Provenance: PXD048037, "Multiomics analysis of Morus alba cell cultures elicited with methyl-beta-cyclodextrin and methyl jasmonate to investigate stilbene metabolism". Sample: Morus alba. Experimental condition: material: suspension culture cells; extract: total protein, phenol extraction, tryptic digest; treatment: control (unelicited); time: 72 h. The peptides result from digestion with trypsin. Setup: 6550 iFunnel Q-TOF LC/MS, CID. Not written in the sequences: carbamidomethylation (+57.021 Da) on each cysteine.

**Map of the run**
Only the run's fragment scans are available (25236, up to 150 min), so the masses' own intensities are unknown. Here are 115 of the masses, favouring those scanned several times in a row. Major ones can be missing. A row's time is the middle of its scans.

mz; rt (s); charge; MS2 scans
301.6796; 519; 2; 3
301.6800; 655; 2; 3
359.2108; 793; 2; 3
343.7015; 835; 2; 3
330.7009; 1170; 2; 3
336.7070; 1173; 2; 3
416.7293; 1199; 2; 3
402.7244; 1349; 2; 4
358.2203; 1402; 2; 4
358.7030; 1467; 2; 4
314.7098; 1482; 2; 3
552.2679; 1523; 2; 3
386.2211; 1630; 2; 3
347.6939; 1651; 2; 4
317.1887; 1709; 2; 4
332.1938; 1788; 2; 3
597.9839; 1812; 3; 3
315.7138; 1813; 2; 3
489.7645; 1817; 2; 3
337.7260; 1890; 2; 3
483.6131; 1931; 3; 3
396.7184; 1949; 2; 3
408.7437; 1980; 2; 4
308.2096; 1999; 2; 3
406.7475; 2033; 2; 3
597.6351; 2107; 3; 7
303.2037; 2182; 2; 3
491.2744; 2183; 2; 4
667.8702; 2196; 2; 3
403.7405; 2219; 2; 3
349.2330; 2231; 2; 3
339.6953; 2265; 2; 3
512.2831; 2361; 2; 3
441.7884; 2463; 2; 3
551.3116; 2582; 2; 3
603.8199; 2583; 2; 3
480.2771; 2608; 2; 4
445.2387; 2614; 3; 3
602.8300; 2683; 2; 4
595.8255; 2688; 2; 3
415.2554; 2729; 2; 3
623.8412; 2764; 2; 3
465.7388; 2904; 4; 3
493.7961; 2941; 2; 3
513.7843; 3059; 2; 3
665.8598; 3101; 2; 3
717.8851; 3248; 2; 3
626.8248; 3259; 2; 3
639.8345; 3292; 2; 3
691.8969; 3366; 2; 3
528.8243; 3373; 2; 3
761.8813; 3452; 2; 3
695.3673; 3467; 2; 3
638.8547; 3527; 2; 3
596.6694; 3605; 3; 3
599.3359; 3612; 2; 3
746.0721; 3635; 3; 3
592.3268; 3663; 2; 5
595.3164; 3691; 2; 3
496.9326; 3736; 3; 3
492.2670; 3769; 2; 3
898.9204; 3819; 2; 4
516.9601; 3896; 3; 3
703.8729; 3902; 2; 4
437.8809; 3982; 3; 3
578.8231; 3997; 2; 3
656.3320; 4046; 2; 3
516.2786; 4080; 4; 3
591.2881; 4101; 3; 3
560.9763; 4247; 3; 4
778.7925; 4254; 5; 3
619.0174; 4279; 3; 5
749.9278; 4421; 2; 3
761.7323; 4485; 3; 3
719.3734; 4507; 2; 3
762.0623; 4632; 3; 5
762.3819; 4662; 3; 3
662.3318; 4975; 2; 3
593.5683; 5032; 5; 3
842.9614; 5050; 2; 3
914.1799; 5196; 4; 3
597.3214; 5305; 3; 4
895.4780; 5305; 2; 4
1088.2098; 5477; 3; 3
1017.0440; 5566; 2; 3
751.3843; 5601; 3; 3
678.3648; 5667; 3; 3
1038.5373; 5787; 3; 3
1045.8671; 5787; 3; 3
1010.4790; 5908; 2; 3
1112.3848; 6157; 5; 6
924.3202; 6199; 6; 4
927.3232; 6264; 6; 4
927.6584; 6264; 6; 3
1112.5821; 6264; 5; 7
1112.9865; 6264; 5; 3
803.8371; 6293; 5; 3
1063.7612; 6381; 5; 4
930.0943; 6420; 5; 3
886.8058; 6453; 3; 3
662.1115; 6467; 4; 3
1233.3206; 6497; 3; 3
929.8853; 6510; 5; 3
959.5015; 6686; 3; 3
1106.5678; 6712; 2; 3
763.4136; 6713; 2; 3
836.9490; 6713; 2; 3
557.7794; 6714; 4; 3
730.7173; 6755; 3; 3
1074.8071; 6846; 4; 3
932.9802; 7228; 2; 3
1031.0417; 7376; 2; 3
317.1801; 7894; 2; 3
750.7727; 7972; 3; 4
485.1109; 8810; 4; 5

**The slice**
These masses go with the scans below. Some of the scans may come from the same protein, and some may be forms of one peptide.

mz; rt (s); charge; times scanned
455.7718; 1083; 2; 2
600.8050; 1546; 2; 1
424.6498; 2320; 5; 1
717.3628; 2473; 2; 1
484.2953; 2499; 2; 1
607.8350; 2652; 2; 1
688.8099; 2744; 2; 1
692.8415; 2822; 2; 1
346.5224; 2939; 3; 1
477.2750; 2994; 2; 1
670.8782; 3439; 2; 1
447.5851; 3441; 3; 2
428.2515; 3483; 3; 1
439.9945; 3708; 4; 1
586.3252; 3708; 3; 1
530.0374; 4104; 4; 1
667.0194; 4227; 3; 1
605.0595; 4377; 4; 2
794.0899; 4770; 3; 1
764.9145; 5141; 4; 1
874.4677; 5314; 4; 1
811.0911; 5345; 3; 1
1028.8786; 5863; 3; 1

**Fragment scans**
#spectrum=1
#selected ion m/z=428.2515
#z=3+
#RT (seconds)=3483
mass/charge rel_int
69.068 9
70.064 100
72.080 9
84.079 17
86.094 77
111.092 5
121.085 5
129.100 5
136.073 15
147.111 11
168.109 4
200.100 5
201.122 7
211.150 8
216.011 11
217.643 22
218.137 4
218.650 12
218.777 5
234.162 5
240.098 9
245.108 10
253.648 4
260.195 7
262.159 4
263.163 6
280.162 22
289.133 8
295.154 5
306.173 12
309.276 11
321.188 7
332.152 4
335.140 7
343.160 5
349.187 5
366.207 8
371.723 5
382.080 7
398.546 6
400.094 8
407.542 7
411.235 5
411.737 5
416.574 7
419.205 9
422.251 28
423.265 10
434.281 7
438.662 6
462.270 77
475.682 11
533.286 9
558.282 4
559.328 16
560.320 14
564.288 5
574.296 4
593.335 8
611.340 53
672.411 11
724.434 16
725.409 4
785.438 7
Match: KGYIPLSTYLK (prob. 99%)
Annotation:
147.11 → y1
260.20 → y2
423.27 → y3
611.34 → y5
306.17 → y5++
724.43 → y6
411.24 → y7++
349.19 → b3
462.27 → b4
559.33 → b5
280.16 → b5++
672.41 → b6
253.65 → y4-H2O++
593.34 → y5-H2O
321.19 → a3
422.25 → precursor-H2O+++
201.12 → internal LS
70.06 → imm. P
84.08 → imm. K-NH3
86.09 → imm. L/I
136.07 → imm. Y
411.74 → y7++ 13C

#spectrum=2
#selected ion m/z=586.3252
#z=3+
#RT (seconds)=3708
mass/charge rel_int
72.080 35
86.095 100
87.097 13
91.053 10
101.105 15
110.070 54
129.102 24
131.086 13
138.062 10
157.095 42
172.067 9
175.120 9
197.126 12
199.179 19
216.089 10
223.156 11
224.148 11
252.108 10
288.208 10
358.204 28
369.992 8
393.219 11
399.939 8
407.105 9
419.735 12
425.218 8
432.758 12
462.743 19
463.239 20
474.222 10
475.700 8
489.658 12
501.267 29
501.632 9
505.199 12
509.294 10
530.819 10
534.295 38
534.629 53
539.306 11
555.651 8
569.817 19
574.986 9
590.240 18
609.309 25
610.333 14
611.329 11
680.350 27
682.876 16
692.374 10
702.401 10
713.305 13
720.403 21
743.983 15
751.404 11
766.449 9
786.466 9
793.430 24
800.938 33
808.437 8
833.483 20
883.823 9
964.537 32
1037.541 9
Match: GVVHIDVIMLAHNPGGK (prob. 99%)
Annotation:
358.20 → y4
609.31 → y6
680.35 → y7
793.43 → y8
462.74 → y9++
1037.54 → y10
682.88 → y13++
751.40 → y14++
501.27 → y14+++
800.94 → y15++
534.30 → y15+++
157.10 → b2
393.22 → b4
720.40 → b7
833.48 → b8
964.54 → b9
539.31 → b10++
702.40 → b7-H2O
129.10 → a2
252.11 → internal HN
72.08 → imm. V
86.10 → imm. L/I
110.07 → imm. H
87.10 → imm. L/I 13C
534.63 → y15+++ 13C

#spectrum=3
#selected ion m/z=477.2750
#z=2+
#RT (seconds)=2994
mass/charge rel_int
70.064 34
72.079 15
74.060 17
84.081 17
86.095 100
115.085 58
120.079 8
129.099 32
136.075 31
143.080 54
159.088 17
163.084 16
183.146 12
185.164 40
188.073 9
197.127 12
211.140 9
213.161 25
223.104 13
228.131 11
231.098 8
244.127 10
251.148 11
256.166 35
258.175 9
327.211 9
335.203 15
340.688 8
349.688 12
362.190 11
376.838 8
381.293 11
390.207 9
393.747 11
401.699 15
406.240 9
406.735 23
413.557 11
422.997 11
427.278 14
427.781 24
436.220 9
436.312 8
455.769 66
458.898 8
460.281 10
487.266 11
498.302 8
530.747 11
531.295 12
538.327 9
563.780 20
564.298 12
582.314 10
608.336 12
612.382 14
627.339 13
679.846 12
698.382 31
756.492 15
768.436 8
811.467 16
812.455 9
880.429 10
Match: no confident match

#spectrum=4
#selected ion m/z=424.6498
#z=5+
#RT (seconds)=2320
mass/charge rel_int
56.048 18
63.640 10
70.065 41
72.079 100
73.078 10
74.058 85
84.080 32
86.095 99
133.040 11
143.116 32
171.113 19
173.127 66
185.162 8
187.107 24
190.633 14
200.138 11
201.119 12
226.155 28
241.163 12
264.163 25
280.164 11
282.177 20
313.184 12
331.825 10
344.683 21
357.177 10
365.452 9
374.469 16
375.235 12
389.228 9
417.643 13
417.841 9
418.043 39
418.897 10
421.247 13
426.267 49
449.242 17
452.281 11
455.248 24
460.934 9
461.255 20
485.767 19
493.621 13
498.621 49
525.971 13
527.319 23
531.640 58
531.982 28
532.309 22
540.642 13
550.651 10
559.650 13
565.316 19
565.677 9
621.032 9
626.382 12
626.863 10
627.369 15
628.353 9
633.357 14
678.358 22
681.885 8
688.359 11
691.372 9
Match: KPSITVIQGPKPGKPTDLSR (prob. 90%)
Annotation:
375.24 → y3
688.36 → y6
344.68 → y6++
485.77 → y9++
626.86 → y12++
498.62 → y14+++
531.64 → y15+++
565.32 → y16+++
226.16 → b2
313.18 → b3
426.27 → b4
527.32 → b5
264.16 → b5++
626.38 → b6
681.89 → y13-H2O++
421.25 → precursor-NH3^5
70.07 → imm. P
72.08 → imm. V
84.08 → imm. K-NH3
86.10 → imm. L/I
627.37 → y12++ 13C

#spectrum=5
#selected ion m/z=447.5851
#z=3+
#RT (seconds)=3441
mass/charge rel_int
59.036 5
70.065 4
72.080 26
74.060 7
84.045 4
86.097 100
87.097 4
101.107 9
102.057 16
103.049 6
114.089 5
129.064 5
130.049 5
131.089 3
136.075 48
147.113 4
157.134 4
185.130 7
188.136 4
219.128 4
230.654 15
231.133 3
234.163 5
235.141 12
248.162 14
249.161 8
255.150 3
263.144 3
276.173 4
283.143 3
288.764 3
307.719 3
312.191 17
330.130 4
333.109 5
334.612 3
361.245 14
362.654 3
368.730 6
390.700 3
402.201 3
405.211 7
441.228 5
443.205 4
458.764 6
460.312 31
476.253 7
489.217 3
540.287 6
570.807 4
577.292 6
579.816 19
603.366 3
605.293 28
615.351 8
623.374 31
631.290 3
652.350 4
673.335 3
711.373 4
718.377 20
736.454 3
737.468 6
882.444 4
Match: KFEAEIYVLTK (prob. 99%)
Annotation:
147.11 → y1
74.06 → y1++
248.16 → y2
361.25 → y3
460.31 → y4
623.37 → y5
312.19 → y5++
736.45 → y6
368.73 → y6++
276.17 → b2
405.21 → b3
476.25 → b4
605.29 → b5
718.38 → b6
441.23 → b7++
231.13 → y2-NH3
101.11 → a1
330.13 → internal EAE
72.08 → imm. V
84.05 → imm. E-H2O
86.10 → imm. L/I
102.06 → imm. E
136.08 → imm. Y

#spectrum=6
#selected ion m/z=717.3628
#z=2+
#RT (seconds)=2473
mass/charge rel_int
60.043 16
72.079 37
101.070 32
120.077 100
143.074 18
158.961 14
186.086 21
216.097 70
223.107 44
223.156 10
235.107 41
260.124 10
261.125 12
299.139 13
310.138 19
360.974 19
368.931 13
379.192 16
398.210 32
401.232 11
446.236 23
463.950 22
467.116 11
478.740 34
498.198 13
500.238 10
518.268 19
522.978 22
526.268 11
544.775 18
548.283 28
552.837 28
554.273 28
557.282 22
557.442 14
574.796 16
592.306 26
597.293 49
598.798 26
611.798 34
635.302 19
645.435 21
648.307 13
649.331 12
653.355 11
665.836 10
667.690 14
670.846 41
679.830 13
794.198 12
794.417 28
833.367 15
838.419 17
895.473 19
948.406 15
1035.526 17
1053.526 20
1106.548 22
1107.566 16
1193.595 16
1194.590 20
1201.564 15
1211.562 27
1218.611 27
Match: SQTVQLHSATASFG (prob. 90%)
Annotation:
223.11 → y2
310.14 → y3
1218.61 → y12
216.10 → b2
794.42 → b7
1053.53 → b10
679.83 → b13++
1201.56 → y12-NH3
299.14 → b3-H2O
398.21 → b4-H2O
526.27 → b5-H2O
1035.53 → b10-H2O
518.27 → b10-H2O++
1106.55 → b11-H2O
554.27 → b11-NH3++
1193.60 → b12-H2O
1194.59 → b12-NH3
597.29 → b12-H2O++
260.12 → internal SAT
60.04 → imm. S
72.08 → imm. V
101.07 → imm. Q

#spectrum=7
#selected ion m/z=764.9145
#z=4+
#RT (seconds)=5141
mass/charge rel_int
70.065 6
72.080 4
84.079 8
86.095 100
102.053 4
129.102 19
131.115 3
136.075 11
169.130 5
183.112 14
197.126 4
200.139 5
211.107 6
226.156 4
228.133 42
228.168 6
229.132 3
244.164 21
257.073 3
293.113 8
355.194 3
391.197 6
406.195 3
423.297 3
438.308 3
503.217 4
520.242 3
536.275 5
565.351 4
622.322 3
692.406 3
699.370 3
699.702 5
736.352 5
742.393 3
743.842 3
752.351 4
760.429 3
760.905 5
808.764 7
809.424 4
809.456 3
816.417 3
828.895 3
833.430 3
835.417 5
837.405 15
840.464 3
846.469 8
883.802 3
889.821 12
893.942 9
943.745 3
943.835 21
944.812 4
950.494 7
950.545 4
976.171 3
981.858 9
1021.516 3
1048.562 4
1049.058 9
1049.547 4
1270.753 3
Match: LNYELTVKPVILGLETDHSVVAEYEPK (prob. 99%)
Annotation:
244.16 → y2
536.28 → y4
736.35 → y6
835.42 → y7
1021.52 → y9
752.35 → y13++
837.41 → y15++
893.94 → y16++
950.49 → y17++
1048.56 → y19++
699.37 → y19+++
808.76 → y22+++
846.47 → y23+++
943.84 → y25+++
981.86 → y26+++
228.13 → b2
391.20 → b3
520.24 → b4
833.43 → b7
1270.75 → b11
692.41 → b12++
129.10 → y1-H2O
226.16 → y2-H2O
355.19 → y3-H2O
743.84 → y13-NH3++
828.90 → y15-NH3++
211.11 → b2-NH3
503.22 → b4-NH3
816.42 → b7-NH3
200.14 → a2
197.13 → internal PV
228.17 → internal VK
293.11 → internal YE
406.20 → internal YEL
423.30 → internal PVIL
438.31 → internal KPVI
70.07 → imm. P
72.08 → imm. V
84.08 → imm. K-NH3
86.10 → imm. L/I
136.08 → imm. Y
699.70 → y19+++ 13C
1049.06 → y19++ 13C

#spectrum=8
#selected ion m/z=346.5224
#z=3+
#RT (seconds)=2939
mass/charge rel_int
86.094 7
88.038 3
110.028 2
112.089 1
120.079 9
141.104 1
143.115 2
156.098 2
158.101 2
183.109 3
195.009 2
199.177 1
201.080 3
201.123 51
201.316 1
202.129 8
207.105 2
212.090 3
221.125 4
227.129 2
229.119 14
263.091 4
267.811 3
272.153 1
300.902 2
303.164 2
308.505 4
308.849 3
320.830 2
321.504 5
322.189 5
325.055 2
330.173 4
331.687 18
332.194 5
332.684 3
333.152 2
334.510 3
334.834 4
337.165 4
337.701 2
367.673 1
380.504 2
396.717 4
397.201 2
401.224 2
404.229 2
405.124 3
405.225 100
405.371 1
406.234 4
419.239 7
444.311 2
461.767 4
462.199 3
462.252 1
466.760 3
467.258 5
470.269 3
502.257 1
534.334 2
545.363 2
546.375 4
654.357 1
Match: DLFSRPFR (prob. 99%)
Annotation:
322.19 → y2
419.24 → y3
331.69 → y5++
405.23 → y6++
461.77 → y7++
229.12 → b2
396.72 → y6-NH3++
88.04 → a1
201.12 → a2
86.09 → imm. L/I
120.08 → imm. F
202.13 → a2 13C

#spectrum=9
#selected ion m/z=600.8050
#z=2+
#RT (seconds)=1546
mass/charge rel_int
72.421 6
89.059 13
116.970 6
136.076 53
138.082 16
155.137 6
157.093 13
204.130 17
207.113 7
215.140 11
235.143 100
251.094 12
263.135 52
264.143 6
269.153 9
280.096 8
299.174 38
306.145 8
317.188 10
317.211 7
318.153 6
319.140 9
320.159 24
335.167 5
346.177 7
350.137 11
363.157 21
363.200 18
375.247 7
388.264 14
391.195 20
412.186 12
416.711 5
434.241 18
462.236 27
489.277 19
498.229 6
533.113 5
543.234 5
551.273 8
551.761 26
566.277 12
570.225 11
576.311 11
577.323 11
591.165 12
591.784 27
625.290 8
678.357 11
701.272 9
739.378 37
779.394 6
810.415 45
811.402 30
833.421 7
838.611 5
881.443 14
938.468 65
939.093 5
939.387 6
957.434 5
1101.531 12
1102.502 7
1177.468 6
Match: VYGAAYSTAAAR (prob. 99%)
Annotation:
317.19 → y3
489.28 → y5
576.31 → y6
739.38 → y7
810.42 → y8
881.44 → y9
938.47 → y10
1101.53 → y11
551.27 → y11++
263.14 → b2
320.16 → b3
391.20 → b4
462.24 → b5
625.29 → b6
235.14 → a2
363.20 → a4
434.24 → a5
306.15 → internal AAY
136.08 → imm. Y

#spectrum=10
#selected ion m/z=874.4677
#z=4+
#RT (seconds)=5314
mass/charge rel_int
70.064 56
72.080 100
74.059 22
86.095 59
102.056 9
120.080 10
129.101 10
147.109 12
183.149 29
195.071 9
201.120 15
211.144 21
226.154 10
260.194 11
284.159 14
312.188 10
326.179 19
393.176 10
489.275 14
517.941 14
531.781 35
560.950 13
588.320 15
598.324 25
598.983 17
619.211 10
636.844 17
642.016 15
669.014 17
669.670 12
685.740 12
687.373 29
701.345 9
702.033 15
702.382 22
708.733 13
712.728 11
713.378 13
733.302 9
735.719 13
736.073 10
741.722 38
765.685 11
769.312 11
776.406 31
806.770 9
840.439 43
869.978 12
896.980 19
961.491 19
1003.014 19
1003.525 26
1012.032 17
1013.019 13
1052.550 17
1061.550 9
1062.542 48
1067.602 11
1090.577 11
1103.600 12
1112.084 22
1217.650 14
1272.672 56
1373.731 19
Match: RQPVGPKPGFMVEGAQLETVTPIPYDVVNDLK (prob. 90%)
Annotation:
74.06 → y1++
260.19 → y2
489.28 → y4
1062.54 → y9
531.78 → y9++
588.32 → y10++
1272.67 → y11
636.84 → y11++
1373.73 → y12
687.37 → y12++
598.32 → b11++
776.41 → b15++
517.94 → b15+++
840.44 → b16++
896.98 → b17++
961.49 → b18++
1012.03 → b19++
1061.55 → b20++
1112.08 → b21++
741.72 → b21+++
129.10 → y1-H2O
1003.01 → b19-H2O++
1003.53 → b19-NH3++
1052.55 → b20-H2O++
869.98 → precursor-H2O++++
183.15 → internal PI-CO
211.14 → internal PI
226.15 → internal PK
70.06 → imm. P
72.08 → imm. V
86.10 → imm. L/I
102.06 → imm. E
120.08 → imm. F

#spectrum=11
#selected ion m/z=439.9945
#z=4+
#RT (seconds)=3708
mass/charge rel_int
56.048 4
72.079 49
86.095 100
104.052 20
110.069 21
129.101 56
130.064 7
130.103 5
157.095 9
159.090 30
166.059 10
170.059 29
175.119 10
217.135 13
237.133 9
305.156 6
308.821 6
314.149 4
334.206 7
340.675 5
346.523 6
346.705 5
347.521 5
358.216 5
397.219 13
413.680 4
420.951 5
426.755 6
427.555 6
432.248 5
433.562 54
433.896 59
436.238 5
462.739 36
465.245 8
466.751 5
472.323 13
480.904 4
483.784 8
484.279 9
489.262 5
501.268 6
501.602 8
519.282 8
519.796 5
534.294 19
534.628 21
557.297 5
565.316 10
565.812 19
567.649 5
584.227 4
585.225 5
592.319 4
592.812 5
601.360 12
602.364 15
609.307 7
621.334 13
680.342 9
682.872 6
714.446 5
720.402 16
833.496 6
The same neutral mass as scan 2, in a different charge state and at about the same time. Shared peaks include scan 2's b7, b8, y6, y7, y9++, y13++, y14+++ and y15+++.
Match: GVVHIDVIMLAHNPGGK (prob. 99%)
Annotation:
609.31 → y6
305.16 → y6++
680.34 → y7
340.68 → y7++
397.22 → y8++
462.74 → y9++
519.28 → y10++
346.52 → y10+++
682.87 → y13++
501.27 → y14+++
534.29 → y15+++
157.10 → b2
621.33 → b6
720.40 → b7
833.50 → b8
129.10 → a2
237.13 → internal VH
358.22 → internal IML
465.25 → internal VHID
72.08 → imm. V
86.10 → imm. L/I
104.05 → imm. M
110.07 → imm. H
130.10 → a2 13C
501.60 → y14+++ 13C
534.63 → y15+++ 13C

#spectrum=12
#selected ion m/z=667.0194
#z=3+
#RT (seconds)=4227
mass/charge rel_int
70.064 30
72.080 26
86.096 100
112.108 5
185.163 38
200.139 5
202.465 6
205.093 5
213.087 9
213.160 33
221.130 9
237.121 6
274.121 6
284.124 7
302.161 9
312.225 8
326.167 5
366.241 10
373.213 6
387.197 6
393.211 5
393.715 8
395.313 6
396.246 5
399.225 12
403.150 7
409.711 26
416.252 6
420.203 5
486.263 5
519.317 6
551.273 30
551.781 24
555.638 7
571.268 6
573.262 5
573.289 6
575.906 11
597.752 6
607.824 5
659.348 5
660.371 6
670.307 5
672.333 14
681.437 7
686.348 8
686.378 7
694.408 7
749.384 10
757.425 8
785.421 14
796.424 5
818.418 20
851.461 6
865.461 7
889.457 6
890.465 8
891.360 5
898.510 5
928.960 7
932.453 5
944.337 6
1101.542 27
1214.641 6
Match: VIVAECILPDAPDSSLATK (prob. 90%)
Annotation:
519.32 → y5
818.42 → y8
409.71 → y8++
889.46 → y9
1101.54 → y11
551.27 → y11++
1214.64 → y12
607.82 → y12++
213.16 → b2
312.23 → b3
672.33 → b6
785.42 → b7
898.51 → b8
185.16 → a2
757.43 → a7
213.09 → internal PD
274.12 → internal CI
284.12 → internal PDA
571.27 → internal PDSSLA
70.06 → imm. P
72.08 → imm. V
86.10 → imm. L/I

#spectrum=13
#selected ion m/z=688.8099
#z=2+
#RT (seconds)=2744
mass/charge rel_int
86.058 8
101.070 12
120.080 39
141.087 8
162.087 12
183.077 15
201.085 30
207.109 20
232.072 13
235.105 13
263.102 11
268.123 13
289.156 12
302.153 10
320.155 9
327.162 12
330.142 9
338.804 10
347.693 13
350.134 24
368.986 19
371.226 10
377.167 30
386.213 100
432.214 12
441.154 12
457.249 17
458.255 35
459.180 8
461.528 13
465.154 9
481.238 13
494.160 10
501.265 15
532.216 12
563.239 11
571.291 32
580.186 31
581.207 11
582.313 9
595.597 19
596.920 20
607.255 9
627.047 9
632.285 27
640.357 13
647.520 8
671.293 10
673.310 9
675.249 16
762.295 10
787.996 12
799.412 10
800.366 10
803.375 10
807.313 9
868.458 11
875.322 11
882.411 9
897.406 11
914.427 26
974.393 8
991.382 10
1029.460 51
Match: [+42.0106]-ASFDDDLNAPNR (prob. 99%)
Annotation:
289.16 → y2
386.21 → y3
457.25 → y4
571.29 → y5
799.41 → y7
914.43 → y8
1029.46 → y9
632.29 → y11++
201.09 → b2
991.38 → b9
897.41 → y8-NH3
183.08 → b2-H2O
330.14 → b3-H2O
974.39 → b9-NH3
86.06 → a1
320.16 → a3
350.13 → internal SFD
120.08 → imm. F

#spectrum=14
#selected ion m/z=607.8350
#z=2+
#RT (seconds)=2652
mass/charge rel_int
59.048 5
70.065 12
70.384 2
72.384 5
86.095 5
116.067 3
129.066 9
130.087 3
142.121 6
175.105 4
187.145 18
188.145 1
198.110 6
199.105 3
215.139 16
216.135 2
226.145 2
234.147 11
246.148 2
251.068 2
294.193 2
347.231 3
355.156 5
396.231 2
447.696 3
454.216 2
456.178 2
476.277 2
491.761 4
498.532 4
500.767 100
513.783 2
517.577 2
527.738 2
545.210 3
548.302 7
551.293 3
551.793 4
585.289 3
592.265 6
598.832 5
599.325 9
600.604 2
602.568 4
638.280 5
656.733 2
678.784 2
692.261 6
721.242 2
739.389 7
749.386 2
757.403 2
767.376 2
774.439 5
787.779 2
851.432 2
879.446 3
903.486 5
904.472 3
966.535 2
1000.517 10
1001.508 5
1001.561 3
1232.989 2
Match: LTPEQVAEISK (prob. 99%)
Annotation:
234.15 → y2
347.23 → y3
476.28 → y4
774.44 → y7
903.49 → y8
1000.52 → y9
500.77 → y9++
551.29 → y10++
215.14 → b2
739.39 → b7
130.09 → y1-NH3
216.14 → y2-H2O
757.40 → y7-NH3
491.76 → y9-H2O++
851.43 → b8-NH3
187.15 → a2
598.83 → precursor-H2O++
599.33 → precursor-NH3++
70.07 → imm. P
86.10 → imm. L/I
551.79 → y10++ 13C

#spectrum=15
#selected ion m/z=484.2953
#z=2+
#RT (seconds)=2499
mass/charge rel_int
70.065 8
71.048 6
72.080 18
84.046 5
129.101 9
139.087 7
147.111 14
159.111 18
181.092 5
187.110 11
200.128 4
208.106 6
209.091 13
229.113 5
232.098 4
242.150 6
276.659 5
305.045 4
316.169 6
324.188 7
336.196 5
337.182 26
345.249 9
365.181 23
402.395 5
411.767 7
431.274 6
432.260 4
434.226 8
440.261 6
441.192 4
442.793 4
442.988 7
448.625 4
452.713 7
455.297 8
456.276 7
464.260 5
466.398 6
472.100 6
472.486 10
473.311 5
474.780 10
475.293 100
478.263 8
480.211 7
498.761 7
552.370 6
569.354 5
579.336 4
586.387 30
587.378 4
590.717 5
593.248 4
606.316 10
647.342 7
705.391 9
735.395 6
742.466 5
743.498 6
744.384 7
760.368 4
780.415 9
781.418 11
Match: QPGVLQVVK (prob. 55%) or none of these (prob. 45%)
Annotation:
147.11 → y1
345.25 → y3
473.31 → y4
586.39 → y5
129.10 → y1-H2O
455.30 → y4-H2O
456.28 → y4-NH3
208.11 → b2-H2O
209.09 → b2-NH3
365.18 → b4-NH3
478.26 → b5-NH3
606.32 → b6-NH3
705.39 → b7-NH3
475.29 → precursor-H2O++
242.15 → internal LQ
70.07 → imm. P
72.08 → imm. V

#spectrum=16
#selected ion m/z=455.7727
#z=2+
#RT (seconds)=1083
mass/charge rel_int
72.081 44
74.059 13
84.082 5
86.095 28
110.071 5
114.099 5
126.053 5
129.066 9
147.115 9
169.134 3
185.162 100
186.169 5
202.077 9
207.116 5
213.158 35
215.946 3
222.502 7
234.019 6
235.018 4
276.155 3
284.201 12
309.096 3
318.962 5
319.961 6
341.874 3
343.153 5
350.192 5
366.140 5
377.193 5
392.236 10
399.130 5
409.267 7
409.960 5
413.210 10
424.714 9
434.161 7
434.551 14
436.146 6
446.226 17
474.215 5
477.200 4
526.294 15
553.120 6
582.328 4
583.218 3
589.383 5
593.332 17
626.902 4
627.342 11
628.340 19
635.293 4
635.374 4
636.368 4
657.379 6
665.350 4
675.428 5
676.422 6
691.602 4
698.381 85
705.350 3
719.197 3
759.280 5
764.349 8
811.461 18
Match: VLATLHEK (prob. 99%)
Annotation:
147.12 → y1
276.16 → y2
413.21 → y3
526.29 → y4
627.34 → y5
698.38 → y6
811.46 → y7
213.16 → b2
284.20 → b3
635.37 → b6
185.16 → a2
72.08 → imm. V
74.06 → imm. T
84.08 → imm. K-NH3
86.10 → imm. L/I
110.07 → imm. H

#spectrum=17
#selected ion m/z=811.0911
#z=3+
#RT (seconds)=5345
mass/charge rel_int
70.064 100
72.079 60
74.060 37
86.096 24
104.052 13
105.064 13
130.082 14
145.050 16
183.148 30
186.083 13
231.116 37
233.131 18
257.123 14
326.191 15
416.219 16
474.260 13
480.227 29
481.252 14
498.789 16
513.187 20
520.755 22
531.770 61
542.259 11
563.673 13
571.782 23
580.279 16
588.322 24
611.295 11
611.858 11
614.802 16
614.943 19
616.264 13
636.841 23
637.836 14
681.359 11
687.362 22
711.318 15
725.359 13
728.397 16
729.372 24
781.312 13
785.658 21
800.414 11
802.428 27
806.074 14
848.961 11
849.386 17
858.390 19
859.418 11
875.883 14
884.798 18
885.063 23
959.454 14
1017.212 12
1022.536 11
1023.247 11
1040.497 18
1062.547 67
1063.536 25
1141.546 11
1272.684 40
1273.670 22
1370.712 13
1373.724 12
Relative to scan 10, this peptide measures about 1063.59 Da lighter. The peaks in common include scan 10's y1++, y9, y9++, y10++, y11, y11++, y12 and y12++.
Match: MVEGAQLETVTPIPYDVVNDLK (prob. 99%)
Annotation:
74.06 → y1++
802.43 → y7
1062.55 → y9
531.77 → y9++
588.32 → y10++
1272.68 → y11
636.84 → y11++
1373.72 → y12
687.36 → y12++
231.12 → b2
616.26 → b6
729.37 → b7
858.39 → b8
959.45 → b9
728.40 → y13-NH3++
1040.50 → b10-H2O
1141.55 → b11-H2O
257.12 → internal GAQ
70.06 → imm. P
72.08 → imm. V
86.10 → imm. L/I
104.05 → imm. M

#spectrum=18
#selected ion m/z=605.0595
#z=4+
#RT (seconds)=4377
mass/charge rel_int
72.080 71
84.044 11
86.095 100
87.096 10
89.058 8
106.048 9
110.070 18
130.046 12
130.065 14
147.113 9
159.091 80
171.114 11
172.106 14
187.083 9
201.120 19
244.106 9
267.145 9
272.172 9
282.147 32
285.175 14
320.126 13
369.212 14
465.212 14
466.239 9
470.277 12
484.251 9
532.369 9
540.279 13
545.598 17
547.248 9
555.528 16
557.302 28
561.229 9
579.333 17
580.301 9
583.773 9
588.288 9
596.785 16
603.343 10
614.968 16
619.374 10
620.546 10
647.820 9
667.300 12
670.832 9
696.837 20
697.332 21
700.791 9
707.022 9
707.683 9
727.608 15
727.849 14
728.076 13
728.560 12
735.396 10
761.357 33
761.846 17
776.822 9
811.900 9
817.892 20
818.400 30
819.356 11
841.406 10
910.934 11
Match: QAVANLWIEVEAHHFDPNAQK (prob. 90%)
Annotation:
147.11 → y1
557.30 → y5
696.84 → y12++
761.36 → y13++
817.89 → y14++
545.60 → y14+++
910.93 → y15++
707.02 → y18+++
484.25 → b5
540.28 → y5-NH3
282.15 → b3-NH3
466.24 → b5-H2O
579.33 → b6-H2O
580.30 → b6-NH3
172.11 → a2
171.11 → internal AV
72.08 → imm. V
84.04 → imm. E-H2O
86.10 → imm. L/I
110.07 → imm. H
159.09 → imm. W
818.40 → y14++ 13C

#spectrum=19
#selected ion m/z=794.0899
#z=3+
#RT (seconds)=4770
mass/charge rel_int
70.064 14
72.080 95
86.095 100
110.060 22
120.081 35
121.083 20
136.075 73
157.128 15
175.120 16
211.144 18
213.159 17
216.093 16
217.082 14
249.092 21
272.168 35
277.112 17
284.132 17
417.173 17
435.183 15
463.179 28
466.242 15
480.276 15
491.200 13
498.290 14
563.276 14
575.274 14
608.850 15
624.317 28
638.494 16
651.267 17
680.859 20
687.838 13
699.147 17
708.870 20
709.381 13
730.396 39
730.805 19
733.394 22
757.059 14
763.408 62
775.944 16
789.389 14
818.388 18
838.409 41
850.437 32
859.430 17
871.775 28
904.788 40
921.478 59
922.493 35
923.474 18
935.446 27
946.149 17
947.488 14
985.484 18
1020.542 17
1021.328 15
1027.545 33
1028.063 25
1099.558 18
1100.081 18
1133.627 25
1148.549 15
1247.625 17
Match: unknown

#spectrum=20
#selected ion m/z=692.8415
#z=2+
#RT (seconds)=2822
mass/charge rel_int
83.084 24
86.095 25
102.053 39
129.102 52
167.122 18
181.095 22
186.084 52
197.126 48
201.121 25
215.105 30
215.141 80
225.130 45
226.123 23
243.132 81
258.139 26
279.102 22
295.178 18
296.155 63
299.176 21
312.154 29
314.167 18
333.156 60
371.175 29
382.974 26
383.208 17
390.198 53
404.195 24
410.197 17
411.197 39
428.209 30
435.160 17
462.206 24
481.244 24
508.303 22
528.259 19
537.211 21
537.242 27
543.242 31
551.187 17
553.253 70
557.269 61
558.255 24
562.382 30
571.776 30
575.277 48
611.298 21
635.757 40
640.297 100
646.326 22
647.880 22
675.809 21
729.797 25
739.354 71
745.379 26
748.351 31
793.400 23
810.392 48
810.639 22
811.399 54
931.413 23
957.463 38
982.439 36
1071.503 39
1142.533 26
Match: EIANFAVSEYNK (prob. 99%)
Annotation:
553.25 → y4
640.30 → y5
739.35 → y6
810.39 → y7
957.46 → y8
1071.50 → y9
1142.53 → y10
571.78 → y10++
243.13 → b2
314.17 → b3
428.21 → b4
575.28 → b5
646.33 → b6
745.38 → b7
129.10 → y1-H2O
296.16 → b3-H2O
410.20 → b4-H2O
557.27 → b5-H2O
558.26 → b5-NH3
102.05 → a1
215.14 → a2
186.08 → internal AN
86.10 → imm. L/I

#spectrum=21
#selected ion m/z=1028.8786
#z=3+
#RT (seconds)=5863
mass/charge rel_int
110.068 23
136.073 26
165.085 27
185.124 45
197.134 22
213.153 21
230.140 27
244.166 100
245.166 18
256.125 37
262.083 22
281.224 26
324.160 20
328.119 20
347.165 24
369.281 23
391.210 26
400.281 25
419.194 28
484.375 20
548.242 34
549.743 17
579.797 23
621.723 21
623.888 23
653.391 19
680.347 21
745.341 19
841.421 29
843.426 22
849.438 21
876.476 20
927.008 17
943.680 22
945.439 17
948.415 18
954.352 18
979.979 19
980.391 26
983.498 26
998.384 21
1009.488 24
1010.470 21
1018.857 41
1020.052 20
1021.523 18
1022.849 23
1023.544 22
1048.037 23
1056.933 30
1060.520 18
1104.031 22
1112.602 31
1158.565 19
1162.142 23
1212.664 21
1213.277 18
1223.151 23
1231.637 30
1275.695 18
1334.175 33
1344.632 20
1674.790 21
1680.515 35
Match: [+27.9949]-LNYELTVKPVILGLETDHSVVAEYEPK (prob. 35%) or none of these (prob. 65%)
Annotation:
244.17 → y2
1021.52 → y9
1158.57 → y10
579.80 → y10++
1112.60 → y20++
1162.14 → y21++
1212.66 → y22++
256.13 → b2
419.19 → b3
548.24 → b4
324.16 → y5-H2O++
745.34 → b6-NH3
843.43 → b7-H2O
1023.54 → b18-H2O++
136.07 → imm. Y

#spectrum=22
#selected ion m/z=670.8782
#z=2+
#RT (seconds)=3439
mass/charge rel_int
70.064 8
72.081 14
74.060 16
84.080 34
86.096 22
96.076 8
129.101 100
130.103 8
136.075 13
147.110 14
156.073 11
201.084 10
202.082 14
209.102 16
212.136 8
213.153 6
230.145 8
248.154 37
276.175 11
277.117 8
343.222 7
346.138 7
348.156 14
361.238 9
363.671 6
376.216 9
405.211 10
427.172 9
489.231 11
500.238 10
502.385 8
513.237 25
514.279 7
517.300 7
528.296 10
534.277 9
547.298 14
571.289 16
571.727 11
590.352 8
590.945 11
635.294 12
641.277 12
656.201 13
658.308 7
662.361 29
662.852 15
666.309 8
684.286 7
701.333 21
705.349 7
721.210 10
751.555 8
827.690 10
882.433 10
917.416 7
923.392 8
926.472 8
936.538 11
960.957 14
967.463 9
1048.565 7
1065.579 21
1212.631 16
Match: KFEAEIYVLTK (prob. 99%)
Annotation:
361.24 → y3
936.54 → y8
1065.58 → y9
405.21 → b3
547.30 → b9++
129.10 → y1-H2O
1048.57 → y9-NH3
662.36 → precursor-NH3++
348.16 → internal FEA
72.08 → imm. V
74.06 → imm. T
84.08 → imm. K-NH3
86.10 → imm. L/I
136.08 → imm. Y
130.10 → y1-H2O 13C

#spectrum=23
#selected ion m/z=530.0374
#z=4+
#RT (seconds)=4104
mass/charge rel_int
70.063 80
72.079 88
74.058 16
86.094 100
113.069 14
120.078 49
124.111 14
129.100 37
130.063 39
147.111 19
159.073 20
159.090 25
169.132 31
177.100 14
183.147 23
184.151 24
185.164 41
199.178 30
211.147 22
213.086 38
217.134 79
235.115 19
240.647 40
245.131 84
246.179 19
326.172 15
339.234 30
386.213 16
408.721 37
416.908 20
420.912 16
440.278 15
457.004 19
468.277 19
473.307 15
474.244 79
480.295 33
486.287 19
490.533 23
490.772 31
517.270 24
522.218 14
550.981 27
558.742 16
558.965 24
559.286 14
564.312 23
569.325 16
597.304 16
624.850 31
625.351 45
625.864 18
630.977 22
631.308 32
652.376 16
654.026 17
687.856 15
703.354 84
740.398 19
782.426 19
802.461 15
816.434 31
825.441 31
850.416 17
Match: TGPLVGGWTPIKDLSDPHVK (prob. 90%)
Annotation:
147.11 → y1
246.18 → y2
480.30 → y4
240.65 → y4++
624.85 → y11++
416.91 → y11+++
825.44 → y15++
159.07 → b2
468.28 → b5
816.43 → y15-H2O++
564.31 → b7-H2O
339.23 → internal PIK
70.06 → imm. P
72.08 → imm. V
86.09 → imm. L/I
159.09 → imm. W
625.35 → y11++ 13C

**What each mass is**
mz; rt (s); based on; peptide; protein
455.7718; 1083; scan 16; VLATLHEK; glutathione transferase (W9QWQ9)
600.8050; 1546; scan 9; VYGAAYSTAAAR; glutathione transferase (W9QWQ9)
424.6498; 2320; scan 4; KPSITVIQGPKPGKPTDLSR; Clathrin light chain (W9RNL7)
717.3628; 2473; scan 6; SQTVQLHSATASFG; Inhibitor I9 domain-containing protein (W9S1E1)
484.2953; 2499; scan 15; QPGVLQVVK (uncertain); Inhibitor I9 domain-containing protein (W9S1E1), if the peptide is right
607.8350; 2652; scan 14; LTPEQVAEISK; a variant or close relative of Inhibitor I9 domain-containing protein (W9S1E1)
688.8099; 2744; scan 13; [+42.0106]-ASFDDDLNAPNR; Clathrin light chain (W9RNL7)
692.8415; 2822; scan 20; EIANFAVSEYNK; Cysteine proteinase inhibitor 5 (W9R7F6)
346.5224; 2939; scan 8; DLFSRPFR; 60S ribosomal protein L21-2 (W9RQ16)
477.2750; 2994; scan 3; unknown; -
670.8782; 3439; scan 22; KFEAEIYVLTK; Elongation factor Tu (W9QVI5)
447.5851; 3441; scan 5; KFEAEIYVLTK; Elongation factor Tu (W9QVI5)
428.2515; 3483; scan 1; KGYIPLSTYLK; 60S ribosomal protein L21-2 (W9RQ16)
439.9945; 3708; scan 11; GVVHIDVIMLAHNPGGK; Caffeic acid 3-O-methyltransferase (W9R5L1)
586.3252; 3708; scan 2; GVVHIDVIMLAHNPGGK; Caffeic acid 3-O-methyltransferase (W9R5L1)
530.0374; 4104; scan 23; TGPLVGGWTPIKDLSDPHVK; Cysteine proteinase inhibitor 5 (W9R7F6)
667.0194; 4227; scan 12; VIVAECILPDAPDSSLATK; Caffeic acid 3-O-methyltransferase (W9R5L1)
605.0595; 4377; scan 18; QAVANLWIEVEAHHFDPNAQK; glutathione transferase (W9QWQ9)
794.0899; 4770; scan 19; unknown; -
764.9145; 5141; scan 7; LNYELTVKPVILGLETDHSVVAEYEPK; glutathione transferase (W9QWQ9)
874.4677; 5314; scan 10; RQPVGPKPGFMVEGAQLETVTPIPYDVVNDLK; 60S ribosomal protein L21-2 (W9RQ16)
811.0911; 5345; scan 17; MVEGAQLETVTPIPYDVVNDLK; 60S ribosomal protein L21-2 (W9RQ16)
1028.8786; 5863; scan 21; [+27.9949]-LNYELTVKPVILGLETDHSVVAEYEPK (only a guess); glutathione transferase (W9QWQ9), if the peptide is right

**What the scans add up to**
- Scans 1, 8, 10 and 17: 4 peptides of 60S ribosomal protein L21-2 (L484_007317, W9RQ16, Morus notabilis). These scans cover residues 13-20, 22-32 and 130-161 of its 164 residues.
- Scans 2, 11 and 12: 2 peptides of Caffeic acid 3-O-methyltransferase (L484_003471, W9R5L1, Morus notabilis). These scans cover residues 76-111 of its 149 residues.
- Scans 4 and 13: 2 peptides of Clathrin light chain (L484_012108, W9RNL7, Morus notabilis). These scans cover residues 2-13 and 226-245 of its 322 residues.
- Scans 6 and 14: 2 peptides of Inhibitor I9 domain-containing protein (L484_003889, W9S1E1, Morus notabilis) or of its close relatives. Scan 15 may belong here too.
- Scans 7, 9, 16 and 18: 4 peptides of glutathione transferase (L484_009075, W9QWQ9, Morus notabilis). These scans cover residues 6-25 and 94-141 of its 223 residues. Scan 21 may belong here too.
- Scans 20 and 23: 2 peptides of Cysteine proteinase inhibitor 5 (L484_004273, W9R7F6, Morus notabilis). These scans cover residues 22-53 of its 114 residues.